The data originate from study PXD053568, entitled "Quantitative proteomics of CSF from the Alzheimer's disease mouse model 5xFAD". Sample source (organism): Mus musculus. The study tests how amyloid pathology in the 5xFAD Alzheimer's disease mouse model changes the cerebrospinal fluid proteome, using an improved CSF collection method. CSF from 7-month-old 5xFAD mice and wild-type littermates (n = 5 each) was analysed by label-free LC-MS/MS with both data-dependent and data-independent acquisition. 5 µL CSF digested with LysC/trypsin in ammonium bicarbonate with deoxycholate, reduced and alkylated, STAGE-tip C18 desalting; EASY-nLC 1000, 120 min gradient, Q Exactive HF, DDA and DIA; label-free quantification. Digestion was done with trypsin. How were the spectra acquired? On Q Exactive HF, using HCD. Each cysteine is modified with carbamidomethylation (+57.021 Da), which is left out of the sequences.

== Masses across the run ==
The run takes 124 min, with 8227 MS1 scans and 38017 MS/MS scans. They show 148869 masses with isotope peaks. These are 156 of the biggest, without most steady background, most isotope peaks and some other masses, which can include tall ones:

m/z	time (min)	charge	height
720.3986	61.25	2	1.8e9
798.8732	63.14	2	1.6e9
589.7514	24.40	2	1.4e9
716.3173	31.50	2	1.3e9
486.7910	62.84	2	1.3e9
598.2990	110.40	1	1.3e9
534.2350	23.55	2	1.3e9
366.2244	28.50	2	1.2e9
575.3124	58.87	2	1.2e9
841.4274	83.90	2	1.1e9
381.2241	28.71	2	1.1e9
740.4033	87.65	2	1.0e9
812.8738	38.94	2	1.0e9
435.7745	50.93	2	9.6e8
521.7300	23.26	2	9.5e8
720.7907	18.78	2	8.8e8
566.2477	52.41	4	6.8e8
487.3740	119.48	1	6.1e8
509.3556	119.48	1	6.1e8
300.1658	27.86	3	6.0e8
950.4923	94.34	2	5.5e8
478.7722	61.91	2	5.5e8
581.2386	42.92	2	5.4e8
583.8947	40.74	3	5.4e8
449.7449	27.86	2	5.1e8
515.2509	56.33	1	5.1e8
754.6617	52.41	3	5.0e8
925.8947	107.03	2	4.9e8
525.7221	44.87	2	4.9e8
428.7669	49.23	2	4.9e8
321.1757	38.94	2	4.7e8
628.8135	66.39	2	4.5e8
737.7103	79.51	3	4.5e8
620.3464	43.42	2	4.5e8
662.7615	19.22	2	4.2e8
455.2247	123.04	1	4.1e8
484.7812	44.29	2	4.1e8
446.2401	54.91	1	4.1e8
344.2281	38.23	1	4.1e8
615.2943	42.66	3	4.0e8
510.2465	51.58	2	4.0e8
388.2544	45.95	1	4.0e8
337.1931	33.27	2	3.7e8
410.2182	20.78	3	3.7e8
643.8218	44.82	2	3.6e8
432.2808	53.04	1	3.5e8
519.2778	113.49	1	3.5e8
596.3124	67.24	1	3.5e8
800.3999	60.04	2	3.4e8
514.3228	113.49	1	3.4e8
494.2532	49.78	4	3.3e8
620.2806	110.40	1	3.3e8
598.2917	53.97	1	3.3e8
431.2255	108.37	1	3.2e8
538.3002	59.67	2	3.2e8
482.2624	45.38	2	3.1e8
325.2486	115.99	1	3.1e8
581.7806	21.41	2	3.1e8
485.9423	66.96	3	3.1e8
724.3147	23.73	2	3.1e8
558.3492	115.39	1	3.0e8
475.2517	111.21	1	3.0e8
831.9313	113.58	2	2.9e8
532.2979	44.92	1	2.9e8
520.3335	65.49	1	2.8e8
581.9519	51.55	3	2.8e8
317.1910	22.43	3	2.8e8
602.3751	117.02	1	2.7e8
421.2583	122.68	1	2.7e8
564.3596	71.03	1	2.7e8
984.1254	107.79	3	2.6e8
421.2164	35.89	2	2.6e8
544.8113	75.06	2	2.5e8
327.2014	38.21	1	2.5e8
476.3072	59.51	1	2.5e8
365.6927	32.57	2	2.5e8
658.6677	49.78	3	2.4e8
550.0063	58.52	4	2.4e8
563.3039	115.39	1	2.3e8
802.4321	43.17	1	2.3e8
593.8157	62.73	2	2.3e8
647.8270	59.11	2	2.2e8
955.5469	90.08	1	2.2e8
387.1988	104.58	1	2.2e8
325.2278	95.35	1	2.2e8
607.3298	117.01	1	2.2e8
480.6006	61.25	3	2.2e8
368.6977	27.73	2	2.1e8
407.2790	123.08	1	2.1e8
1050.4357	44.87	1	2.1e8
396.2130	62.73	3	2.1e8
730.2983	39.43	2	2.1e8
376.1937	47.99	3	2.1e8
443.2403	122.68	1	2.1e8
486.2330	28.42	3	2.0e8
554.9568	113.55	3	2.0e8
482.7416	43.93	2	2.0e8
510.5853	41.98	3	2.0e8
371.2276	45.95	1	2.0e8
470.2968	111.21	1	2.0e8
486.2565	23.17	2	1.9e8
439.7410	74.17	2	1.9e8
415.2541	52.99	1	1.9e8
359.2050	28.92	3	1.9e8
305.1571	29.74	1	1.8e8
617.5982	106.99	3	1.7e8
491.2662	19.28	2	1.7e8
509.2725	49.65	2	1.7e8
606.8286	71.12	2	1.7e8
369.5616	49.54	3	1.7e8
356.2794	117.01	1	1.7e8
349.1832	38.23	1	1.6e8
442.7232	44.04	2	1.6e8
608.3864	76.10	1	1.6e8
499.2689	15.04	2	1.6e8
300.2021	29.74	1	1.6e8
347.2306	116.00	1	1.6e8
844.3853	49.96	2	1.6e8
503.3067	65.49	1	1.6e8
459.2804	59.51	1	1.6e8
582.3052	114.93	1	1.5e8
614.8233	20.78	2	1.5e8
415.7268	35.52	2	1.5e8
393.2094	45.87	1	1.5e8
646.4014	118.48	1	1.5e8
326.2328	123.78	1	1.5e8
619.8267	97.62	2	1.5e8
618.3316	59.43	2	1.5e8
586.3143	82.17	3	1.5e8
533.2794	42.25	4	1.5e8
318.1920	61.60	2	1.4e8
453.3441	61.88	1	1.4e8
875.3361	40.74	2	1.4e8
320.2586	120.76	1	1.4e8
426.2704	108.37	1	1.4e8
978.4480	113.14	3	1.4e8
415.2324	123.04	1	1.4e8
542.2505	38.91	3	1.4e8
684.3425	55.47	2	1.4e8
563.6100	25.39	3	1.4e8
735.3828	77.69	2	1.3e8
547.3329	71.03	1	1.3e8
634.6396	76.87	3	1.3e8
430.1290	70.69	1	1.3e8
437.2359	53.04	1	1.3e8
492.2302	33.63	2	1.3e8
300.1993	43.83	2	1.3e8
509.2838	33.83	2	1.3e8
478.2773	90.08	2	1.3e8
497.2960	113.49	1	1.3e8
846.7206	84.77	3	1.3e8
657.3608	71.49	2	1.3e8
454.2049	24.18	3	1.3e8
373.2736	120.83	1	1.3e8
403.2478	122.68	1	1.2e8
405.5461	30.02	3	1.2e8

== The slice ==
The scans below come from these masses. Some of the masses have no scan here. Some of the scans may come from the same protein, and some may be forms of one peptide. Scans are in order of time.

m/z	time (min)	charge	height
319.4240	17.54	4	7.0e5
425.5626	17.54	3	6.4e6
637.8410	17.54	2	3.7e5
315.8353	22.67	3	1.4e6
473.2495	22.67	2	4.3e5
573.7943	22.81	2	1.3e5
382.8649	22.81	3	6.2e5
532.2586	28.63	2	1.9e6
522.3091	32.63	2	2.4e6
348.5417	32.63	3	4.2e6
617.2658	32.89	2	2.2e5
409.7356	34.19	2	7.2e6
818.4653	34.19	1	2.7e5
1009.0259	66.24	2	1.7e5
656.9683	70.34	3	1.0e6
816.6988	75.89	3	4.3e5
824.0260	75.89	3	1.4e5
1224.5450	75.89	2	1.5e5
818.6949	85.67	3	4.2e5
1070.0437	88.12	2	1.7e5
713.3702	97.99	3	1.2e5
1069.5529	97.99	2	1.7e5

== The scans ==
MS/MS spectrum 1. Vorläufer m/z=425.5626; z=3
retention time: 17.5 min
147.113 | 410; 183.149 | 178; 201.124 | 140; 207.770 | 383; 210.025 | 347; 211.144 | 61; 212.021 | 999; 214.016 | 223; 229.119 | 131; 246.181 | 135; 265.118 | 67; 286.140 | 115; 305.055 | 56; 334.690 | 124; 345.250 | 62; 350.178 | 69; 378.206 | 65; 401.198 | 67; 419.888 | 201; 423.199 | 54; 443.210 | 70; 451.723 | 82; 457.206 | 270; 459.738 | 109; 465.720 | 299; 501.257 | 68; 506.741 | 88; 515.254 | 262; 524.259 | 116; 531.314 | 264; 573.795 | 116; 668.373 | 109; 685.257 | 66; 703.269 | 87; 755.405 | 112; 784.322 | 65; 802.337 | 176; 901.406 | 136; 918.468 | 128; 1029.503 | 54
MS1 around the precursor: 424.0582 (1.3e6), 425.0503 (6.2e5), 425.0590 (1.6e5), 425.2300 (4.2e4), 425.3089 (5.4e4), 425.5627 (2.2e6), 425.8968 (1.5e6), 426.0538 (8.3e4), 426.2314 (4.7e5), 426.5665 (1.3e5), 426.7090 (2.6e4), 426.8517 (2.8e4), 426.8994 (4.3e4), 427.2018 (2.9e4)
Peptide matches:
  KVEYSHGEVVK 0.99
Assigned peaks:
147.113 | 410 y1+; 183.149 | 178 unassigned; 201.124 | 140 VE-CO internal; 207.770 | 383 unassigned; 210.025 | 347 unassigned; 211.144 | 61 b2-NH3+; 212.021 | 999 unassigned; 214.016 | 223 unassigned; 229.119 | 131 VE internal; 246.181 | 135 y2+; 265.118 | 67 unassigned; 286.140 | 115 GEV internal; 305.055 | 56 unassigned; 334.690 | 124 y6++; 345.250 | 62 y3+; 350.178 | 69 unassigned; 378.206 | 65 y7++; 401.198 | 67 b7++; 419.888 | 201 precursor-NH3+++; 423.199 | 54 HGEV internal; 443.210 | 70 unassigned; 451.723 | 82 unassigned; 457.206 | 270 b8-NH3++; 459.738 | 109 y8++; 465.720 | 299 b8++; 501.257 | 68 unassigned; 506.741 | 88 b9-NH3++; 515.254 | 262 b9++; 524.259 | 116 y9++; 531.314 | 264 y5+; 573.795 | 116 y10++; 668.373 | 109 y6+; 685.257 | 66 unassigned; 703.269 | 87 unassigned; 755.405 | 112 y7+; 784.322 | 65 unassigned; 802.337 | 176 unassigned; 901.406 | 136 unassigned; 918.468 | 128 y8+; 1029.503 | 54 b9+

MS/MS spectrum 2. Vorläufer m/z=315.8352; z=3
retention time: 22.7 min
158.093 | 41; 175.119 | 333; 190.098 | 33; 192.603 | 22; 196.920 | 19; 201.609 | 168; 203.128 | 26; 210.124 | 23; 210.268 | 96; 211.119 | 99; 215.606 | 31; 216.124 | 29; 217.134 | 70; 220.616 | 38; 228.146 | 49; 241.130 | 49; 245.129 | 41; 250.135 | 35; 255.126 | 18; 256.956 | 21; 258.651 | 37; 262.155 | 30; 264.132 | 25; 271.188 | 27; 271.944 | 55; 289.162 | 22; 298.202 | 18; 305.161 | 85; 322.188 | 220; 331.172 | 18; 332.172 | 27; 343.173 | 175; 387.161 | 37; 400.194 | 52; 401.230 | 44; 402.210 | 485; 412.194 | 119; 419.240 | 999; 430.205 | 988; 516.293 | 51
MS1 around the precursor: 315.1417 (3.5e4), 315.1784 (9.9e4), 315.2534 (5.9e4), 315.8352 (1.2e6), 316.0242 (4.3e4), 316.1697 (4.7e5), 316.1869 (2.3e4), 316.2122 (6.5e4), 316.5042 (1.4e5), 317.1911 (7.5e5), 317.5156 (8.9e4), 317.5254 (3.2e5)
Peptide matches:
  ARDSPPFR 0.99
Assigned peaks:
158.093 | 41 y1-NH3+; 175.119 | 333 y1+; 190.098 | 33 unassigned; 192.603 | 22 unassigned; 196.920 | 19 unassigned; 201.609 | 168 y3-NH3++; 203.128 | 26 unassigned; 210.124 | 23 y3++; 210.268 | 96 unassigned; 211.119 | 99 b2-NH3+; 215.606 | 31 b4++; 216.124 | 29 unassigned; 217.134 | 70 PF-CO internal; 220.616 | 38 unassigned; 228.146 | 49 b2+; 241.130 | 49 unassigned; 245.129 | 41 PF internal; 250.135 | 35 y4-NH3++; 255.126 | 18 b5-H2O++; 256.956 | 21 unassigned; 258.651 | 37 y4++; 262.155 | 30 unassigned; 264.132 | 25 b5++; 271.188 | 27 unassigned; 271.944 | 55 unassigned; 289.162 | 22 unassigned; 298.202 | 18 unassigned; 305.161 | 85 y2-NH3+; 322.188 | 220 y2+; 331.172 | 18 unassigned; 332.172 | 27 unassigned; 343.173 | 175 b3+; 387.161 | 37 unassigned; 400.194 | 52 unassigned; 401.230 | 44 y3-H2O+; 402.210 | 485 y3-NH3+; 412.194 | 119 b4-H2O+; 419.240 | 999 y3+; 430.205 | 988 b4+; 516.293 | 51 y4+

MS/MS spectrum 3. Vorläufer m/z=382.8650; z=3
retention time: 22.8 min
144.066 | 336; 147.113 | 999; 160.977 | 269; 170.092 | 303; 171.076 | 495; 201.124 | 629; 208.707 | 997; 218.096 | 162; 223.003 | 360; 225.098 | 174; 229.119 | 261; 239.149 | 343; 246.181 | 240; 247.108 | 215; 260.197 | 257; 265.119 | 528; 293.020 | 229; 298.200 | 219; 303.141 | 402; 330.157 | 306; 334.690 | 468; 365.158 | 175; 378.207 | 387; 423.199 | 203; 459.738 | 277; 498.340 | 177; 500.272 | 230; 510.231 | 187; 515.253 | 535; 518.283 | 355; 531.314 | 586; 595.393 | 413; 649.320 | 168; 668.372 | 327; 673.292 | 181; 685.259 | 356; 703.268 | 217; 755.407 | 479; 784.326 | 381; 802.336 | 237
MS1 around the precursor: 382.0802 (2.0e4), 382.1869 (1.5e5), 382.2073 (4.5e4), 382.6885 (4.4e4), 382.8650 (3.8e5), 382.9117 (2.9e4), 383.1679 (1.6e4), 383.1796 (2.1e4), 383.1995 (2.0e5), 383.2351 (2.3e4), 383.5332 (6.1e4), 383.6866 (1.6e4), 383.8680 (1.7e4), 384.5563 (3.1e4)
Compared with scan 1, the neutral mass is about 128.09 Da lighter. Shared peaks include scan 1's y1+, y2+, y5+, y6+, y6++, y7+, y7++ and y8++.
Peptide matches:
  VEYSHGEVVK 0.99
Assigned peaks:
144.066 | 336 unassigned; 147.113 | 999 y1+; 160.977 | 269 unassigned; 170.092 | 303 unassigned; 171.076 | 495 unassigned; 201.124 | 629 a2+; 208.707 | 997 unassigned; 218.096 | 162 unassigned; 223.003 | 360 unassigned; 225.098 | 174 SH internal; 229.119 | 261 b2+; 239.149 | 343 unassigned; 246.181 | 240 y2+; 247.108 | 215 unassigned; 260.197 | 257 unassigned; 265.119 | 528 unassigned; 293.020 | 229 unassigned; 298.200 | 219 unassigned; 303.141 | 402 unassigned; 330.157 | 306 unassigned; 334.690 | 468 y6++; 365.158 | 175 unassigned; 378.207 | 387 y7++; 423.199 | 203 HGEV internal; 459.738 | 277 y8++; 498.340 | 177 unassigned; 500.272 | 230 unassigned; 510.231 | 187 unassigned; 515.253 | 535 y9-H2O++; 518.283 | 355 unassigned; 531.314 | 586 y5+; 595.393 | 413 unassigned; 649.320 | 168 unassigned; 668.372 | 327 y6+; 673.292 | 181 b6+; 685.259 | 356 unassigned; 703.268 | 217 unassigned; 755.407 | 479 y7+; 784.326 | 381 b7-H2O+; 802.336 | 237 b7+

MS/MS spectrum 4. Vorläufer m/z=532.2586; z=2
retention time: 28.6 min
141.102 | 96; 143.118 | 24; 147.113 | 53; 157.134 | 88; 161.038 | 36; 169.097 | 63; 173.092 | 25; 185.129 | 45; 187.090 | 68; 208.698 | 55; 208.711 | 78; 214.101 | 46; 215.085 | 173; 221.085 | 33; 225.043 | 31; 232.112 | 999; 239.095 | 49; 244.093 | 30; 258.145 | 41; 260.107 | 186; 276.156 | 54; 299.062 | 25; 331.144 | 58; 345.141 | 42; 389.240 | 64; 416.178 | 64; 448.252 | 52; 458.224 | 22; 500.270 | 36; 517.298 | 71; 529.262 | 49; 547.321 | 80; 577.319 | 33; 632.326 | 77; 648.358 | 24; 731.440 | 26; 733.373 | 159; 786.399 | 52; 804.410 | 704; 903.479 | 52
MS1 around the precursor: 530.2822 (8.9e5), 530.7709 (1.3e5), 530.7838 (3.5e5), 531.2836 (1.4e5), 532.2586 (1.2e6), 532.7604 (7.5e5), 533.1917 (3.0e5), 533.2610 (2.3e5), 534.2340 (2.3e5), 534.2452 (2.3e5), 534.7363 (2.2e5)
Peptide matches:
  CVATDQLEK 0.99
Assigned peaks:
141.102 | 96 unassigned; 143.118 | 24 unassigned; 147.113 | 53 y1+; 157.134 | 88 unassigned; 161.038 | 36 unassigned; 169.097 | 63 unassigned; 173.092 | 25 AT internal; 185.129 | 45 unassigned; 187.090 | 68 unassigned; 208.698 | 55 unassigned; 208.711 | 78 unassigned; 214.101 | 46 unassigned; 215.085 | 173 unassigned; 221.085 | 33 unassigned; 225.043 | 31 unassigned; 232.112 | 999 a2+; 239.095 | 49 unassigned; 244.093 | 30 DQ internal; 258.145 | 41 y2-H2O+; 260.107 | 186 b2+; 276.156 | 54 y2+; 299.062 | 25 unassigned; 331.144 | 58 b3+; 345.141 | 42 TDQ internal; 389.240 | 64 y3+; 416.178 | 64 ATDQ internal; 448.252 | 52 unassigned; 458.224 | 22 TDQL internal; 500.270 | 36 y4-NH3+; 517.298 | 71 y4+; 529.262 | 49 unassigned; 547.321 | 80 unassigned; 577.319 | 33 unassigned; 632.326 | 77 y5+; 648.358 | 24 unassigned; 731.440 | 26 unassigned; 733.373 | 159 y6+; 786.399 | 52 y7-H2O+; 804.410 | 704 y7+; 903.479 | 52 y8+

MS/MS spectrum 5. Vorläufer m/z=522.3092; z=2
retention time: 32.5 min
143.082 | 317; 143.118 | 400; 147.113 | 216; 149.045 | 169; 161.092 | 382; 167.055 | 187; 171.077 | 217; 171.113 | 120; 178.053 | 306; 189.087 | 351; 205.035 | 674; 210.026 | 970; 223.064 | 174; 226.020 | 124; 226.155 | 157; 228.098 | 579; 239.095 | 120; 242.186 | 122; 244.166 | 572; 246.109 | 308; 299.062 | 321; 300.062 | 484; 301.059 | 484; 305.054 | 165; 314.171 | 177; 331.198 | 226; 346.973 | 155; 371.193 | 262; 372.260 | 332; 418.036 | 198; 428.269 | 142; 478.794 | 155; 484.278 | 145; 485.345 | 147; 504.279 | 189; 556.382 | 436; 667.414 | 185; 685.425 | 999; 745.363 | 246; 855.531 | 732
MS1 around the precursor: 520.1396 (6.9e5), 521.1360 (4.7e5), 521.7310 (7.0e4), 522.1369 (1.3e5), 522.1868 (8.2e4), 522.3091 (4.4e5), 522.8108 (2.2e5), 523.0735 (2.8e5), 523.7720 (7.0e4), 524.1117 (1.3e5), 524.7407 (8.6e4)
Peptide matches:
  STGIEAIKPK 0.99
Assigned peaks:
143.082 | 317 unassigned; 143.118 | 400 GI-CO internal; 147.113 | 216 y1+; 149.045 | 169 unassigned; 161.092 | 382 a2+; 167.055 | 187 unassigned; 171.077 | 217 b2-H2O+; 171.113 | 120 GI internal; 178.053 | 306 unassigned; 189.087 | 351 b2+; 205.035 | 674 unassigned; 210.026 | 970 unassigned; 223.064 | 174 unassigned; 226.020 | 124 unassigned; 226.155 | 157 y2-H2O+; 228.098 | 579 b3-H2O+; 239.095 | 120 unassigned; 242.186 | 122 IK internal; 244.166 | 572 y2+; 246.109 | 308 b3+; 299.062 | 321 unassigned; 300.062 | 484 unassigned; 301.059 | 484 unassigned; 305.054 | 165 unassigned; 314.171 | 177 IEA internal; 331.198 | 226 unassigned; 346.973 | 155 unassigned; 371.193 | 262 GIEA internal; 372.260 | 332 y3+; 418.036 | 198 unassigned; 428.269 | 142 y8++; 478.794 | 155 y9++; 484.278 | 145 unassigned; 485.345 | 147 y4+; 504.279 | 189 unassigned; 556.382 | 436 y5+; 667.414 | 185 y6-H2O+; 685.425 | 999 y6+; 745.363 | 246 unassigned; 855.531 | 732 y8+

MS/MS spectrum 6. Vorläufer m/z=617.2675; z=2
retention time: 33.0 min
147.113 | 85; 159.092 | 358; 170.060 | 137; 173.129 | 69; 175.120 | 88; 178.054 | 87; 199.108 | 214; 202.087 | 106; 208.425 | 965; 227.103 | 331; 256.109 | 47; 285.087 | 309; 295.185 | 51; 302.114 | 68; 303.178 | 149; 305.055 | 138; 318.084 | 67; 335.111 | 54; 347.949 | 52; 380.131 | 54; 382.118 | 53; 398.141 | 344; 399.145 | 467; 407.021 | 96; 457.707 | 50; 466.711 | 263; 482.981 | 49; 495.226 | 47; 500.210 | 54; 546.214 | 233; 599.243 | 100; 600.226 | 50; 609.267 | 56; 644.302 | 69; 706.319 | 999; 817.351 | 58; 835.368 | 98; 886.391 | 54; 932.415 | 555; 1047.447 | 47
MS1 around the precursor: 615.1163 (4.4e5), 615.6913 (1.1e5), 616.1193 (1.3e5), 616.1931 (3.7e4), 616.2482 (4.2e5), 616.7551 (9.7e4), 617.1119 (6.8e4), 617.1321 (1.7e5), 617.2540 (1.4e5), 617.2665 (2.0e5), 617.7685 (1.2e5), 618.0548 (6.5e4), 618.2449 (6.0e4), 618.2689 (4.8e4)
Peptide matches:
  WDPEPNCTSK 0.99
Assigned peaks:
147.113 | 85 y1+; 159.092 | 358 imm. W; 170.060 | 137 unassigned; 173.129 | 69 unassigned; 175.120 | 88 unassigned; 178.054 | 87 unassigned; 199.108 | 214 unassigned; 202.087 | 106 unassigned; 208.425 | 965 unassigned; 227.103 | 331 unassigned; 256.109 | 47 unassigned; 285.087 | 309 unassigned; 295.185 | 51 unassigned; 302.114 | 68 b2+; 303.178 | 149 unassigned; 305.055 | 138 unassigned; 318.084 | 67 unassigned; 335.111 | 54 unassigned; 347.949 | 52 unassigned; 380.131 | 54 unassigned; 382.118 | 53 unassigned; 398.141 | 344 unassigned; 399.145 | 467 unassigned; 407.021 | 96 unassigned; 457.707 | 50 y8-H2O++; 466.711 | 263 y8++; 482.981 | 49 unassigned; 495.226 | 47 y4+; 500.210 | 54 unassigned; 546.214 | 233 unassigned; 599.243 | 100 unassigned; 600.226 | 50 unassigned; 609.267 | 56 y5+; 644.302 | 69 unassigned; 706.319 | 999 y6+; 817.351 | 58 y7-H2O+; 835.368 | 98 y7+; 886.391 | 54 unassigned; 932.415 | 555 y8+; 1047.447 | 47 y9+

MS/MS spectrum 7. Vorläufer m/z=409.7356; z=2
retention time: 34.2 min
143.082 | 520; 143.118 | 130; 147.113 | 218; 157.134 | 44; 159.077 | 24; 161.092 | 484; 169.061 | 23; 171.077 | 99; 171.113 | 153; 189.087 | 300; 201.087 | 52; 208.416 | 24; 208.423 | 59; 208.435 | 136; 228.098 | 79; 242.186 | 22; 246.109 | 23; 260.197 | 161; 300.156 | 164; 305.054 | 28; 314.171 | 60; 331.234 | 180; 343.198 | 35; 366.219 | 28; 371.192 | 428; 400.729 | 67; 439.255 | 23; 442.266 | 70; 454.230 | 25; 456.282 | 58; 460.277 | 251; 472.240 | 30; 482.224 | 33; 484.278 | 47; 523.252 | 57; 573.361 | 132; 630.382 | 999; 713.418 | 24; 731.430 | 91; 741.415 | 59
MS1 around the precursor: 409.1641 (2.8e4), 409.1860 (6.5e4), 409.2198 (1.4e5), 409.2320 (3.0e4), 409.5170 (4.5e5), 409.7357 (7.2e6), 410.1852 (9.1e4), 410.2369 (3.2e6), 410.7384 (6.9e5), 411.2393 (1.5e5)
Relative to scan 5, the neutral mass is about 225.15 Da lighter. The peaks in common include scan 5's b2+, b3+ and y1+. Moved by the same mass, divided by the ion's charge: that scan's y4+ to 260.197 (y2+ here), y5+ to 331.234 (y3+ here), y6+ to 460.277 (y4+ here), y8+ to 630.382 (y6+ here), y9++ to 366.219 (y7++ here).
Peptide matches:
  STGIEAIK 0.99
Assigned peaks:
143.082 | 520 unassigned; 143.118 | 130 GI-CO internal; 147.113 | 218 y1+; 157.134 | 44 unassigned; 159.077 | 24 TG internal; 161.092 | 484 a2+; 169.061 | 23 unassigned; 171.077 | 99 b2-H2O+; 171.113 | 153 GI internal; 189.087 | 300 b2+; 201.087 | 52 EA internal; 208.416 | 24 unassigned; 208.423 | 59 unassigned; 208.435 | 136 unassigned; 228.098 | 79 b3-H2O+; 242.186 | 22 y2-H2O+; 246.109 | 23 b3+; 260.197 | 161 y2+; 300.156 | 164 GIE internal; 305.054 | 28 unassigned; 314.171 | 60 IEA internal; 331.234 | 180 y3+; 343.198 | 35 unassigned; 366.219 | 28 y7++; 371.192 | 428 GIEA internal; 400.729 | 67 precursor-H2O++; 439.255 | 23 unassigned; 442.266 | 70 y4-H2O+; 454.230 | 25 unassigned; 456.282 | 58 unassigned; 460.277 | 251 y4+; 472.240 | 30 unassigned; 482.224 | 33 unassigned; 484.278 | 47 unassigned; 523.252 | 57 unassigned; 573.361 | 132 y5+; 630.382 | 999 y6+; 713.418 | 24 y7-H2O+; 731.430 | 91 y7+; 741.415 | 59 unassigned

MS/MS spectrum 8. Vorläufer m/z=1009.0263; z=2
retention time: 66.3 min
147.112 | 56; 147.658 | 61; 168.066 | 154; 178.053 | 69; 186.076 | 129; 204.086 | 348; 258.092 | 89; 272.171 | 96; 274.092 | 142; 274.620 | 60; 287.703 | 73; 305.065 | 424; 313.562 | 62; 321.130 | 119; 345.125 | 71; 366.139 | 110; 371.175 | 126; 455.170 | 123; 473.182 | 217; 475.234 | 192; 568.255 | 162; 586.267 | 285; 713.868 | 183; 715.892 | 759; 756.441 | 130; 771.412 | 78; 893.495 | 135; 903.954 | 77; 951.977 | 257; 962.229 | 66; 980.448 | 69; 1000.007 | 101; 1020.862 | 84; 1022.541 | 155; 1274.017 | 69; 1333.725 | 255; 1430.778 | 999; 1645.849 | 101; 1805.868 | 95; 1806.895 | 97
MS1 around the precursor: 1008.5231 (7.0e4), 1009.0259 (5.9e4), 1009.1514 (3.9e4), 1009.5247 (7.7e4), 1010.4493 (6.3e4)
Peptide matches:
  IPCSQPPTIEHGSINLPR at M+1 0.99
Assigned peaks:
147.112 | 56 unassigned; 147.658 | 61 unassigned; 168.066 | 154 unassigned; 178.053 | 69 unassigned; 186.076 | 129 unassigned; 204.086 | 348 unassigned; 258.092 | 89 PC internal; 272.171 | 96 y2+; 274.092 | 142 unassigned; 274.620 | 60 unassigned; 287.703 | 73 unassigned; 305.065 | 424 unassigned; 313.562 | 62 unassigned; 321.130 | 119 unassigned; 345.125 | 71 PCS internal; 366.139 | 110 unassigned; 371.175 | 126 b3+; 455.170 | 123 unassigned; 473.182 | 217 PCSQ internal; 475.234 | 192 unassigned; 568.255 | 162 b5-H2O+; 586.267 | 285 b5+; 713.868 | 183 unassigned; 715.892 | 759 y13++; 756.441 | 130 y7+; 771.412 | 78 y14-NH3++; 893.495 | 135 y8+; 903.954 | 77 unassigned; 951.977 | 257 y17++; 962.229 | 66 unassigned; 980.448 | 69 unassigned; 1000.007 | 101 precursor-NH3++; 1020.862 | 84 unassigned; 1022.541 | 155 y9+; 1274.017 | 69 unassigned; 1333.725 | 255 y12+; 1430.778 | 999 y13+; 1645.849 | 101 y15+; 1805.868 | 95 unassigned; 1806.895 | 97 unassigned

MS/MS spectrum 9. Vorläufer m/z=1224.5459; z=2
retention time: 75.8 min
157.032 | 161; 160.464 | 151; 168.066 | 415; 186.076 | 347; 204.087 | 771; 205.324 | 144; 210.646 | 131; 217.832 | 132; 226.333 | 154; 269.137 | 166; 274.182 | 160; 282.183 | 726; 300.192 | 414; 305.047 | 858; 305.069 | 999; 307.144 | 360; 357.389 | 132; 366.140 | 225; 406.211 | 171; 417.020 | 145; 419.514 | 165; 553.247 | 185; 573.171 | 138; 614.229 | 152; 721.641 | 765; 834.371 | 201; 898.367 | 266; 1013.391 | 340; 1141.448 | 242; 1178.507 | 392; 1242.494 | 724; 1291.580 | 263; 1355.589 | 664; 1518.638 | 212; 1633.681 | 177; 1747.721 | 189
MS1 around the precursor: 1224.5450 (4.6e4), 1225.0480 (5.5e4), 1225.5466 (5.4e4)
Peptide matches:
  LSVLCQDNYLTQDSEEM[+15.9949]VCK 0.99
Assigned peaks:
157.032 | 161 unassigned; 160.464 | 151 unassigned; 168.066 | 415 unassigned; 186.076 | 347 unassigned; 204.087 | 771 unassigned; 205.324 | 144 unassigned; 210.646 | 131 unassigned; 217.832 | 132 unassigned; 226.333 | 154 unassigned; 269.137 | 166 unassigned; 274.182 | 160 unassigned; 282.183 | 726 b3-H2O+; 300.192 | 414 b3+; 305.047 | 858 unassigned; 305.069 | 999 unassigned; 307.144 | 360 y2+; 357.389 | 132 unassigned; 366.140 | 225 unassigned; 406.211 | 171 y3+; 417.020 | 145 unassigned; 419.514 | 165 unassigned; 553.247 | 185 y4+; 573.171 | 138 unassigned; 614.229 | 152 unassigned; 721.641 | 765 unassigned; 834.371 | 201 y7-CH4SO+; 898.367 | 266 y7+; 1013.391 | 340 y8+; 1141.448 | 242 y9+; 1178.507 | 392 y10-CH4SO+; 1242.494 | 724 y10+; 1291.580 | 263 y11-CH4SO+; 1355.589 | 664 y11+; 1518.638 | 212 y12+; 1633.681 | 177 unassigned; 1747.721 | 189 y14+

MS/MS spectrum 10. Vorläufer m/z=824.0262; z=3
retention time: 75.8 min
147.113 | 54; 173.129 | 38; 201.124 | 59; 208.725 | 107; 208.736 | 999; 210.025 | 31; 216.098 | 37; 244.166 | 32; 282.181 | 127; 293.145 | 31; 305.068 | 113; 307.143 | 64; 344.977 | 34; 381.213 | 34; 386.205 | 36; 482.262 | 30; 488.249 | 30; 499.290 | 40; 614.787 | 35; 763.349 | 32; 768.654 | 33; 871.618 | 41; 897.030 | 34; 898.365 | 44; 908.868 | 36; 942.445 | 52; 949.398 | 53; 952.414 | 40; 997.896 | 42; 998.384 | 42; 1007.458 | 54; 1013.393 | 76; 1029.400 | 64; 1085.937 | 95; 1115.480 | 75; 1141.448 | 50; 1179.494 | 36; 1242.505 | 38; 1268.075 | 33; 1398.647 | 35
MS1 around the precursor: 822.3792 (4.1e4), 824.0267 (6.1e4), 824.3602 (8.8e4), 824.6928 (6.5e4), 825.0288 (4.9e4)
Against scan 9, this peptide measures about 21.98 Da heavier. The peaks in common include scan 9's y2+, y7+, y8+, y9+ and y10+.
Peptide matches:
  LSVLCQDNYLTQDSEEM[+15.9949]VCK, carrying a sodium ion in place of a proton (+21.982 Da) at an undetermined site 0.90
Assigned peaks:
147.113 | 54 y1+; 173.129 | 38 a2+; 201.124 | 59 b2+; 208.725 | 107 unassigned; 208.736 | 999 unassigned; 210.025 | 31 unassigned; 216.098 | 37 unassigned; 244.166 | 32 unassigned; 282.181 | 127 b3-H2O+; 293.145 | 31 unassigned; 305.068 | 113 unassigned; 307.143 | 64 y2+; 344.977 | 34 unassigned; 381.213 | 34 unassigned; 386.205 | 36 unassigned; 482.262 | 30 unassigned; 488.249 | 30 unassigned; 499.290 | 40 unassigned; 614.787 | 35 unassigned; 763.349 | 32 unassigned; 768.654 | 33 unassigned; 871.618 | 41 unassigned; 897.030 | 34 unassigned; 898.365 | 44 y7+; 908.868 | 36 unassigned; 942.445 | 52 unassigned; 949.398 | 53 y8-CH4SO+; 952.414 | 40 b8+; 997.896 | 42 unassigned; 998.384 | 42 unassigned; 1007.458 | 54 unassigned; 1013.393 | 76 y8+; 1029.400 | 64 y16++; 1085.937 | 95 y17++; 1115.480 | 75 b9+; 1141.448 | 50 y9+; 1179.494 | 36 unassigned; 1242.505 | 38 y10+; 1268.075 | 33 unassigned; 1398.647 | 35 unassigned

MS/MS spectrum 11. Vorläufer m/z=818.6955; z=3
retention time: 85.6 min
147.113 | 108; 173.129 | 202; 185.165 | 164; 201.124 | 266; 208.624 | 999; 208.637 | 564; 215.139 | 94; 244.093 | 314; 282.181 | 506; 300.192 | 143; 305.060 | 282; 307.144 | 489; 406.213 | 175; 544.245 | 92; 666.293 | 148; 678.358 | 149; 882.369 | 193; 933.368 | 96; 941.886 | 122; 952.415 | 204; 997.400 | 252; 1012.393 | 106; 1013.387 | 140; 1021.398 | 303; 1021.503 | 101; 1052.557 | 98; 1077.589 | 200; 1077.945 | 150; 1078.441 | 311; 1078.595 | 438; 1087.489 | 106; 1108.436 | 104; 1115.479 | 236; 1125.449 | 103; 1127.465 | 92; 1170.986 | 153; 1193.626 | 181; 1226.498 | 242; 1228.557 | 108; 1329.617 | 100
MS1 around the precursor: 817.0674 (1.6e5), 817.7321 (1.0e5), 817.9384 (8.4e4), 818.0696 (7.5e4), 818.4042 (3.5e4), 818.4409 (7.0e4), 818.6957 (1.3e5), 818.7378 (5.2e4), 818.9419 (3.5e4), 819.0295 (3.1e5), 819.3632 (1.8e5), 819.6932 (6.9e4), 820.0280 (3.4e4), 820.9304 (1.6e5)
Relative to scan 10, this peptide measures about 15.99 Da lighter. Shared peaks include that scan's b2+, b8+, b9+, y1+ and y2+. Moved by the same mass, divided by the ion's charge: scan 10's y7+ to 882.369, y8+ to 997.400, y9+ to 1125.449, y10+ to 1226.498, y16++ to 1021.398.
Peptide matches:
  LSVLCQDNYLTQDSEEMVCK, carrying a sodium ion in place of a proton (+21.982 Da) at an undetermined site 0.90
Assigned peaks:
147.113 | 108 y1+; 173.129 | 202 a2+; 185.165 | 164 unassigned; 201.124 | 266 b2+; 208.624 | 999 unassigned; 208.637 | 564 unassigned; 215.139 | 94 LT internal; 244.093 | 314 QD internal; 282.181 | 506 b3-H2O+; 300.192 | 143 b3+; 305.060 | 282 unassigned; 307.144 | 489 y2+; 406.213 | 175 y3+; 544.245 | 92 unassigned; 666.293 | 148 y5+; 678.358 | 149 unassigned; 882.369 | 193 y7+; 933.368 | 96 unassigned; 941.886 | 122 unassigned; 952.415 | 204 b8+; 997.400 | 252 y8+; 1012.393 | 106 y16-H2O++; 1013.387 | 140 unassigned; 1021.398 | 303 y16++; 1021.503 | 101 unassigned; 1052.557 | 98 unassigned; 1077.589 | 200 unassigned; 1077.945 | 150 y17++; 1078.441 | 311 y17++ iso1; 1078.595 | 438 unassigned; 1087.489 | 106 a9+; 1108.436 | 104 y9-NH3+; 1115.479 | 236 b9+; 1125.449 | 103 y9+; 1127.465 | 92 y18++; 1170.986 | 153 y19++; 1193.626 | 181 unassigned; 1226.498 | 242 y10+; 1228.557 | 108 b10+; 1329.617 | 100 b11+

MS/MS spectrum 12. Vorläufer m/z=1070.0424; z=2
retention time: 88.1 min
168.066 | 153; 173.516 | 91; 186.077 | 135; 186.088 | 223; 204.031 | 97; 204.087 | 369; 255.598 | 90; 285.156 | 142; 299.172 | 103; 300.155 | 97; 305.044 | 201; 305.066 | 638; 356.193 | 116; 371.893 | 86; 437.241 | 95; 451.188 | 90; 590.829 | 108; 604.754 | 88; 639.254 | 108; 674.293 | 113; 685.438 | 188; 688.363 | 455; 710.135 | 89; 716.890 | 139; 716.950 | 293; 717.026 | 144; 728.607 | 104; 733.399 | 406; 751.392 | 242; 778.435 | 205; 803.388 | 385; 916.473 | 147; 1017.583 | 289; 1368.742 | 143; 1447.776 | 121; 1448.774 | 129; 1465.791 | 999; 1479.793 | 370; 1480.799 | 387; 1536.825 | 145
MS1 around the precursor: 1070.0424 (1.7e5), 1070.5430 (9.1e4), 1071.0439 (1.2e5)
Peptide matches:
  GQVASCAPPLEILN[+0.9840]GEINGAK 0.90
Assigned peaks:
168.066 | 153 unassigned; 173.516 | 91 unassigned; 186.077 | 135 unassigned; 186.088 | 223 b2+; 204.031 | 97 unassigned; 204.087 | 369 unassigned; 255.598 | 90 unassigned; 285.156 | 142 b3+; 299.172 | 103 QVA internal; 300.155 | 97 GEI internal; 305.044 | 201 unassigned; 305.066 | 638 unassigned; 356.193 | 116 b4+; 371.893 | 86 unassigned; 437.241 | 95 PPLE internal; 451.188 | 90 unassigned; 590.829 | 108 unassigned; 604.754 | 88 unassigned; 639.254 | 108 unassigned; 674.293 | 113 b7+; 685.438 | 188 unassigned; 688.363 | 455 y7+; 710.135 | 89 unassigned; 716.890 | 139 unassigned; 716.950 | 293 unassigned; 717.026 | 144 unassigned; 728.607 | 104 unassigned; 733.399 | 406 y14++; 751.392 | 242 unassigned; 778.435 | 205 unassigned; 803.388 | 385 y8+; 916.473 | 147 y9+; 1017.583 | 289 unassigned; 1368.742 | 143 y13+; 1447.776 | 121 y14-H2O+; 1448.774 | 129 y14-NH3+; 1465.791 | 999 y14+; 1479.793 | 370 unassigned; 1480.799 | 387 unassigned; 1536.825 | 145 y15+

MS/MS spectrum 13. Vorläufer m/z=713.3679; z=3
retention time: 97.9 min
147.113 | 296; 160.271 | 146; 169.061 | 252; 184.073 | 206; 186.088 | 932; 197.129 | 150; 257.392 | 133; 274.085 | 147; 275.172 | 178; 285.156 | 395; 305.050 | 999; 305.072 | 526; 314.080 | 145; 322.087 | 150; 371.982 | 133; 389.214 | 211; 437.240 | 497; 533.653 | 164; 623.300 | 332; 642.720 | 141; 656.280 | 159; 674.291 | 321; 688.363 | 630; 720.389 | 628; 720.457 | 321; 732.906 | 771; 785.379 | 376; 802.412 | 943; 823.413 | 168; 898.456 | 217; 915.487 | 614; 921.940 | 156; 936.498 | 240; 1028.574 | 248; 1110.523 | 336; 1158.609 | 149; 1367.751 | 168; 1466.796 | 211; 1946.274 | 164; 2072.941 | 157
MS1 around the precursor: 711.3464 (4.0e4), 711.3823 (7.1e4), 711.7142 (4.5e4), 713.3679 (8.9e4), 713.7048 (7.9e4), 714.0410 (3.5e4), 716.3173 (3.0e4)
Against scan 12, this peptide measures about 0.99 Da lighter. Shared peaks include that scan's b2+, b3+, b7+ and y7+. Shifted by that mass, divided by the ion's charge: scan 12's y8+ to 802.412, y9+ to 915.487, y13+ to 1367.751, y14++ to 732.906.
Peptide matches:
  GQVASCAPPLEILNGEINGAK 0.99
Assigned peaks:
147.113 | 296 y1+; 160.271 | 146 unassigned; 169.061 | 252 b2-NH3+; 184.073 | 206 unassigned; 186.088 | 932 b2+; 197.129 | 150 unassigned; 257.392 | 133 unassigned; 274.085 | 147 unassigned; 275.172 | 178 y3+; 285.156 | 395 b3+; 305.050 | 999 unassigned; 305.072 | 526 unassigned; 314.080 | 145 unassigned; 322.087 | 150 unassigned; 371.982 | 133 unassigned; 389.214 | 211 y4+; 437.240 | 497 PPLE internal; 533.653 | 164 unassigned; 623.300 | 332 unassigned; 642.720 | 141 unassigned; 656.280 | 159 b7-H2O+; 674.291 | 321 b7+; 688.363 | 630 y7+; 720.389 | 628 unassigned; 720.457 | 321 unassigned; 732.906 | 771 y14++; 785.379 | 376 y8-NH3+; 802.412 | 943 y8+; 823.413 | 168 unassigned; 898.456 | 217 y9-NH3+; 915.487 | 614 y9+; 921.940 | 156 unassigned; 936.498 | 240 unassigned; 1028.574 | 248 y10+; 1110.523 | 336 b11+; 1158.609 | 149 unassigned; 1367.751 | 168 y13+; 1466.796 | 211 unassigned; 1946.274 | 164 unassigned; 2072.941 | 157 unassigned

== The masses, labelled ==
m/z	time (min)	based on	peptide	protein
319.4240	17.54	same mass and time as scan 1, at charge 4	KVEYSHGEVVK	Cfh
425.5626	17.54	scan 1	KVEYSHGEVVK	Cfh
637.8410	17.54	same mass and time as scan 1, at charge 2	KVEYSHGEVVK	Cfh
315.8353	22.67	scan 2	ARDSPPFR	Cfh
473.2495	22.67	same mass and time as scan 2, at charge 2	ARDSPPFR	Cfh
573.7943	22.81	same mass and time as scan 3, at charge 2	VEYSHGEVVK	Cfh
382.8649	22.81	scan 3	VEYSHGEVVK	Cfh
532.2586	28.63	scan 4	CVATDQLEK	Cfh
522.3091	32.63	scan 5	STGIEAIKPK	Cfh
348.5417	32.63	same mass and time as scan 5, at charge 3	STGIEAIKPK	Cfh
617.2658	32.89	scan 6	WDPEPNCTSK	Cfh
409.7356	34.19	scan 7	STGIEAIK	Cfh
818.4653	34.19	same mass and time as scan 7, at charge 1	STGIEAIK	Cfh
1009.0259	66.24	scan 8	IPCSQPPTIEHGSINLPR at M+1	Cfh
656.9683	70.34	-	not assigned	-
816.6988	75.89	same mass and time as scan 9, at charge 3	LSVLCQDNYLTQDSEEM[+15.9949]VCK	Cfh
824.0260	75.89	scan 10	LSVLCQDNYLTQDSEEM[+15.9949]VCK plus a sodium ion in place of a proton (+21.982 Da), site not determined	Cfh
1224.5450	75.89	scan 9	LSVLCQDNYLTQDSEEM[+15.9949]VCK	Cfh
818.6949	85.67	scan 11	LSVLCQDNYLTQDSEEMVCK plus a sodium ion in place of a proton (+21.982 Da), site not determined	Cfh
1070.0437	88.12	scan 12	GQVASCAPPLEILN[+0.9840]GEINGAK	Cfh
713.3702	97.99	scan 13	GQVASCAPPLEILNGEINGAK	Cfh
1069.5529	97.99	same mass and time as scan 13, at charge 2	GQVASCAPPLEILNGEINGAK	Cfh

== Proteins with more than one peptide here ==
- Scans 1, 2, 3, 4, 5, 6, 7, 8, 9, 10, 11, 12 and 13: 10 peptides of Complement factor H (Cfh, P06909). These scans cover residues 624-655, 743-751, 757-766, 796-805, 832-851, 865-882 and 1213-1220 of its 1234 residues.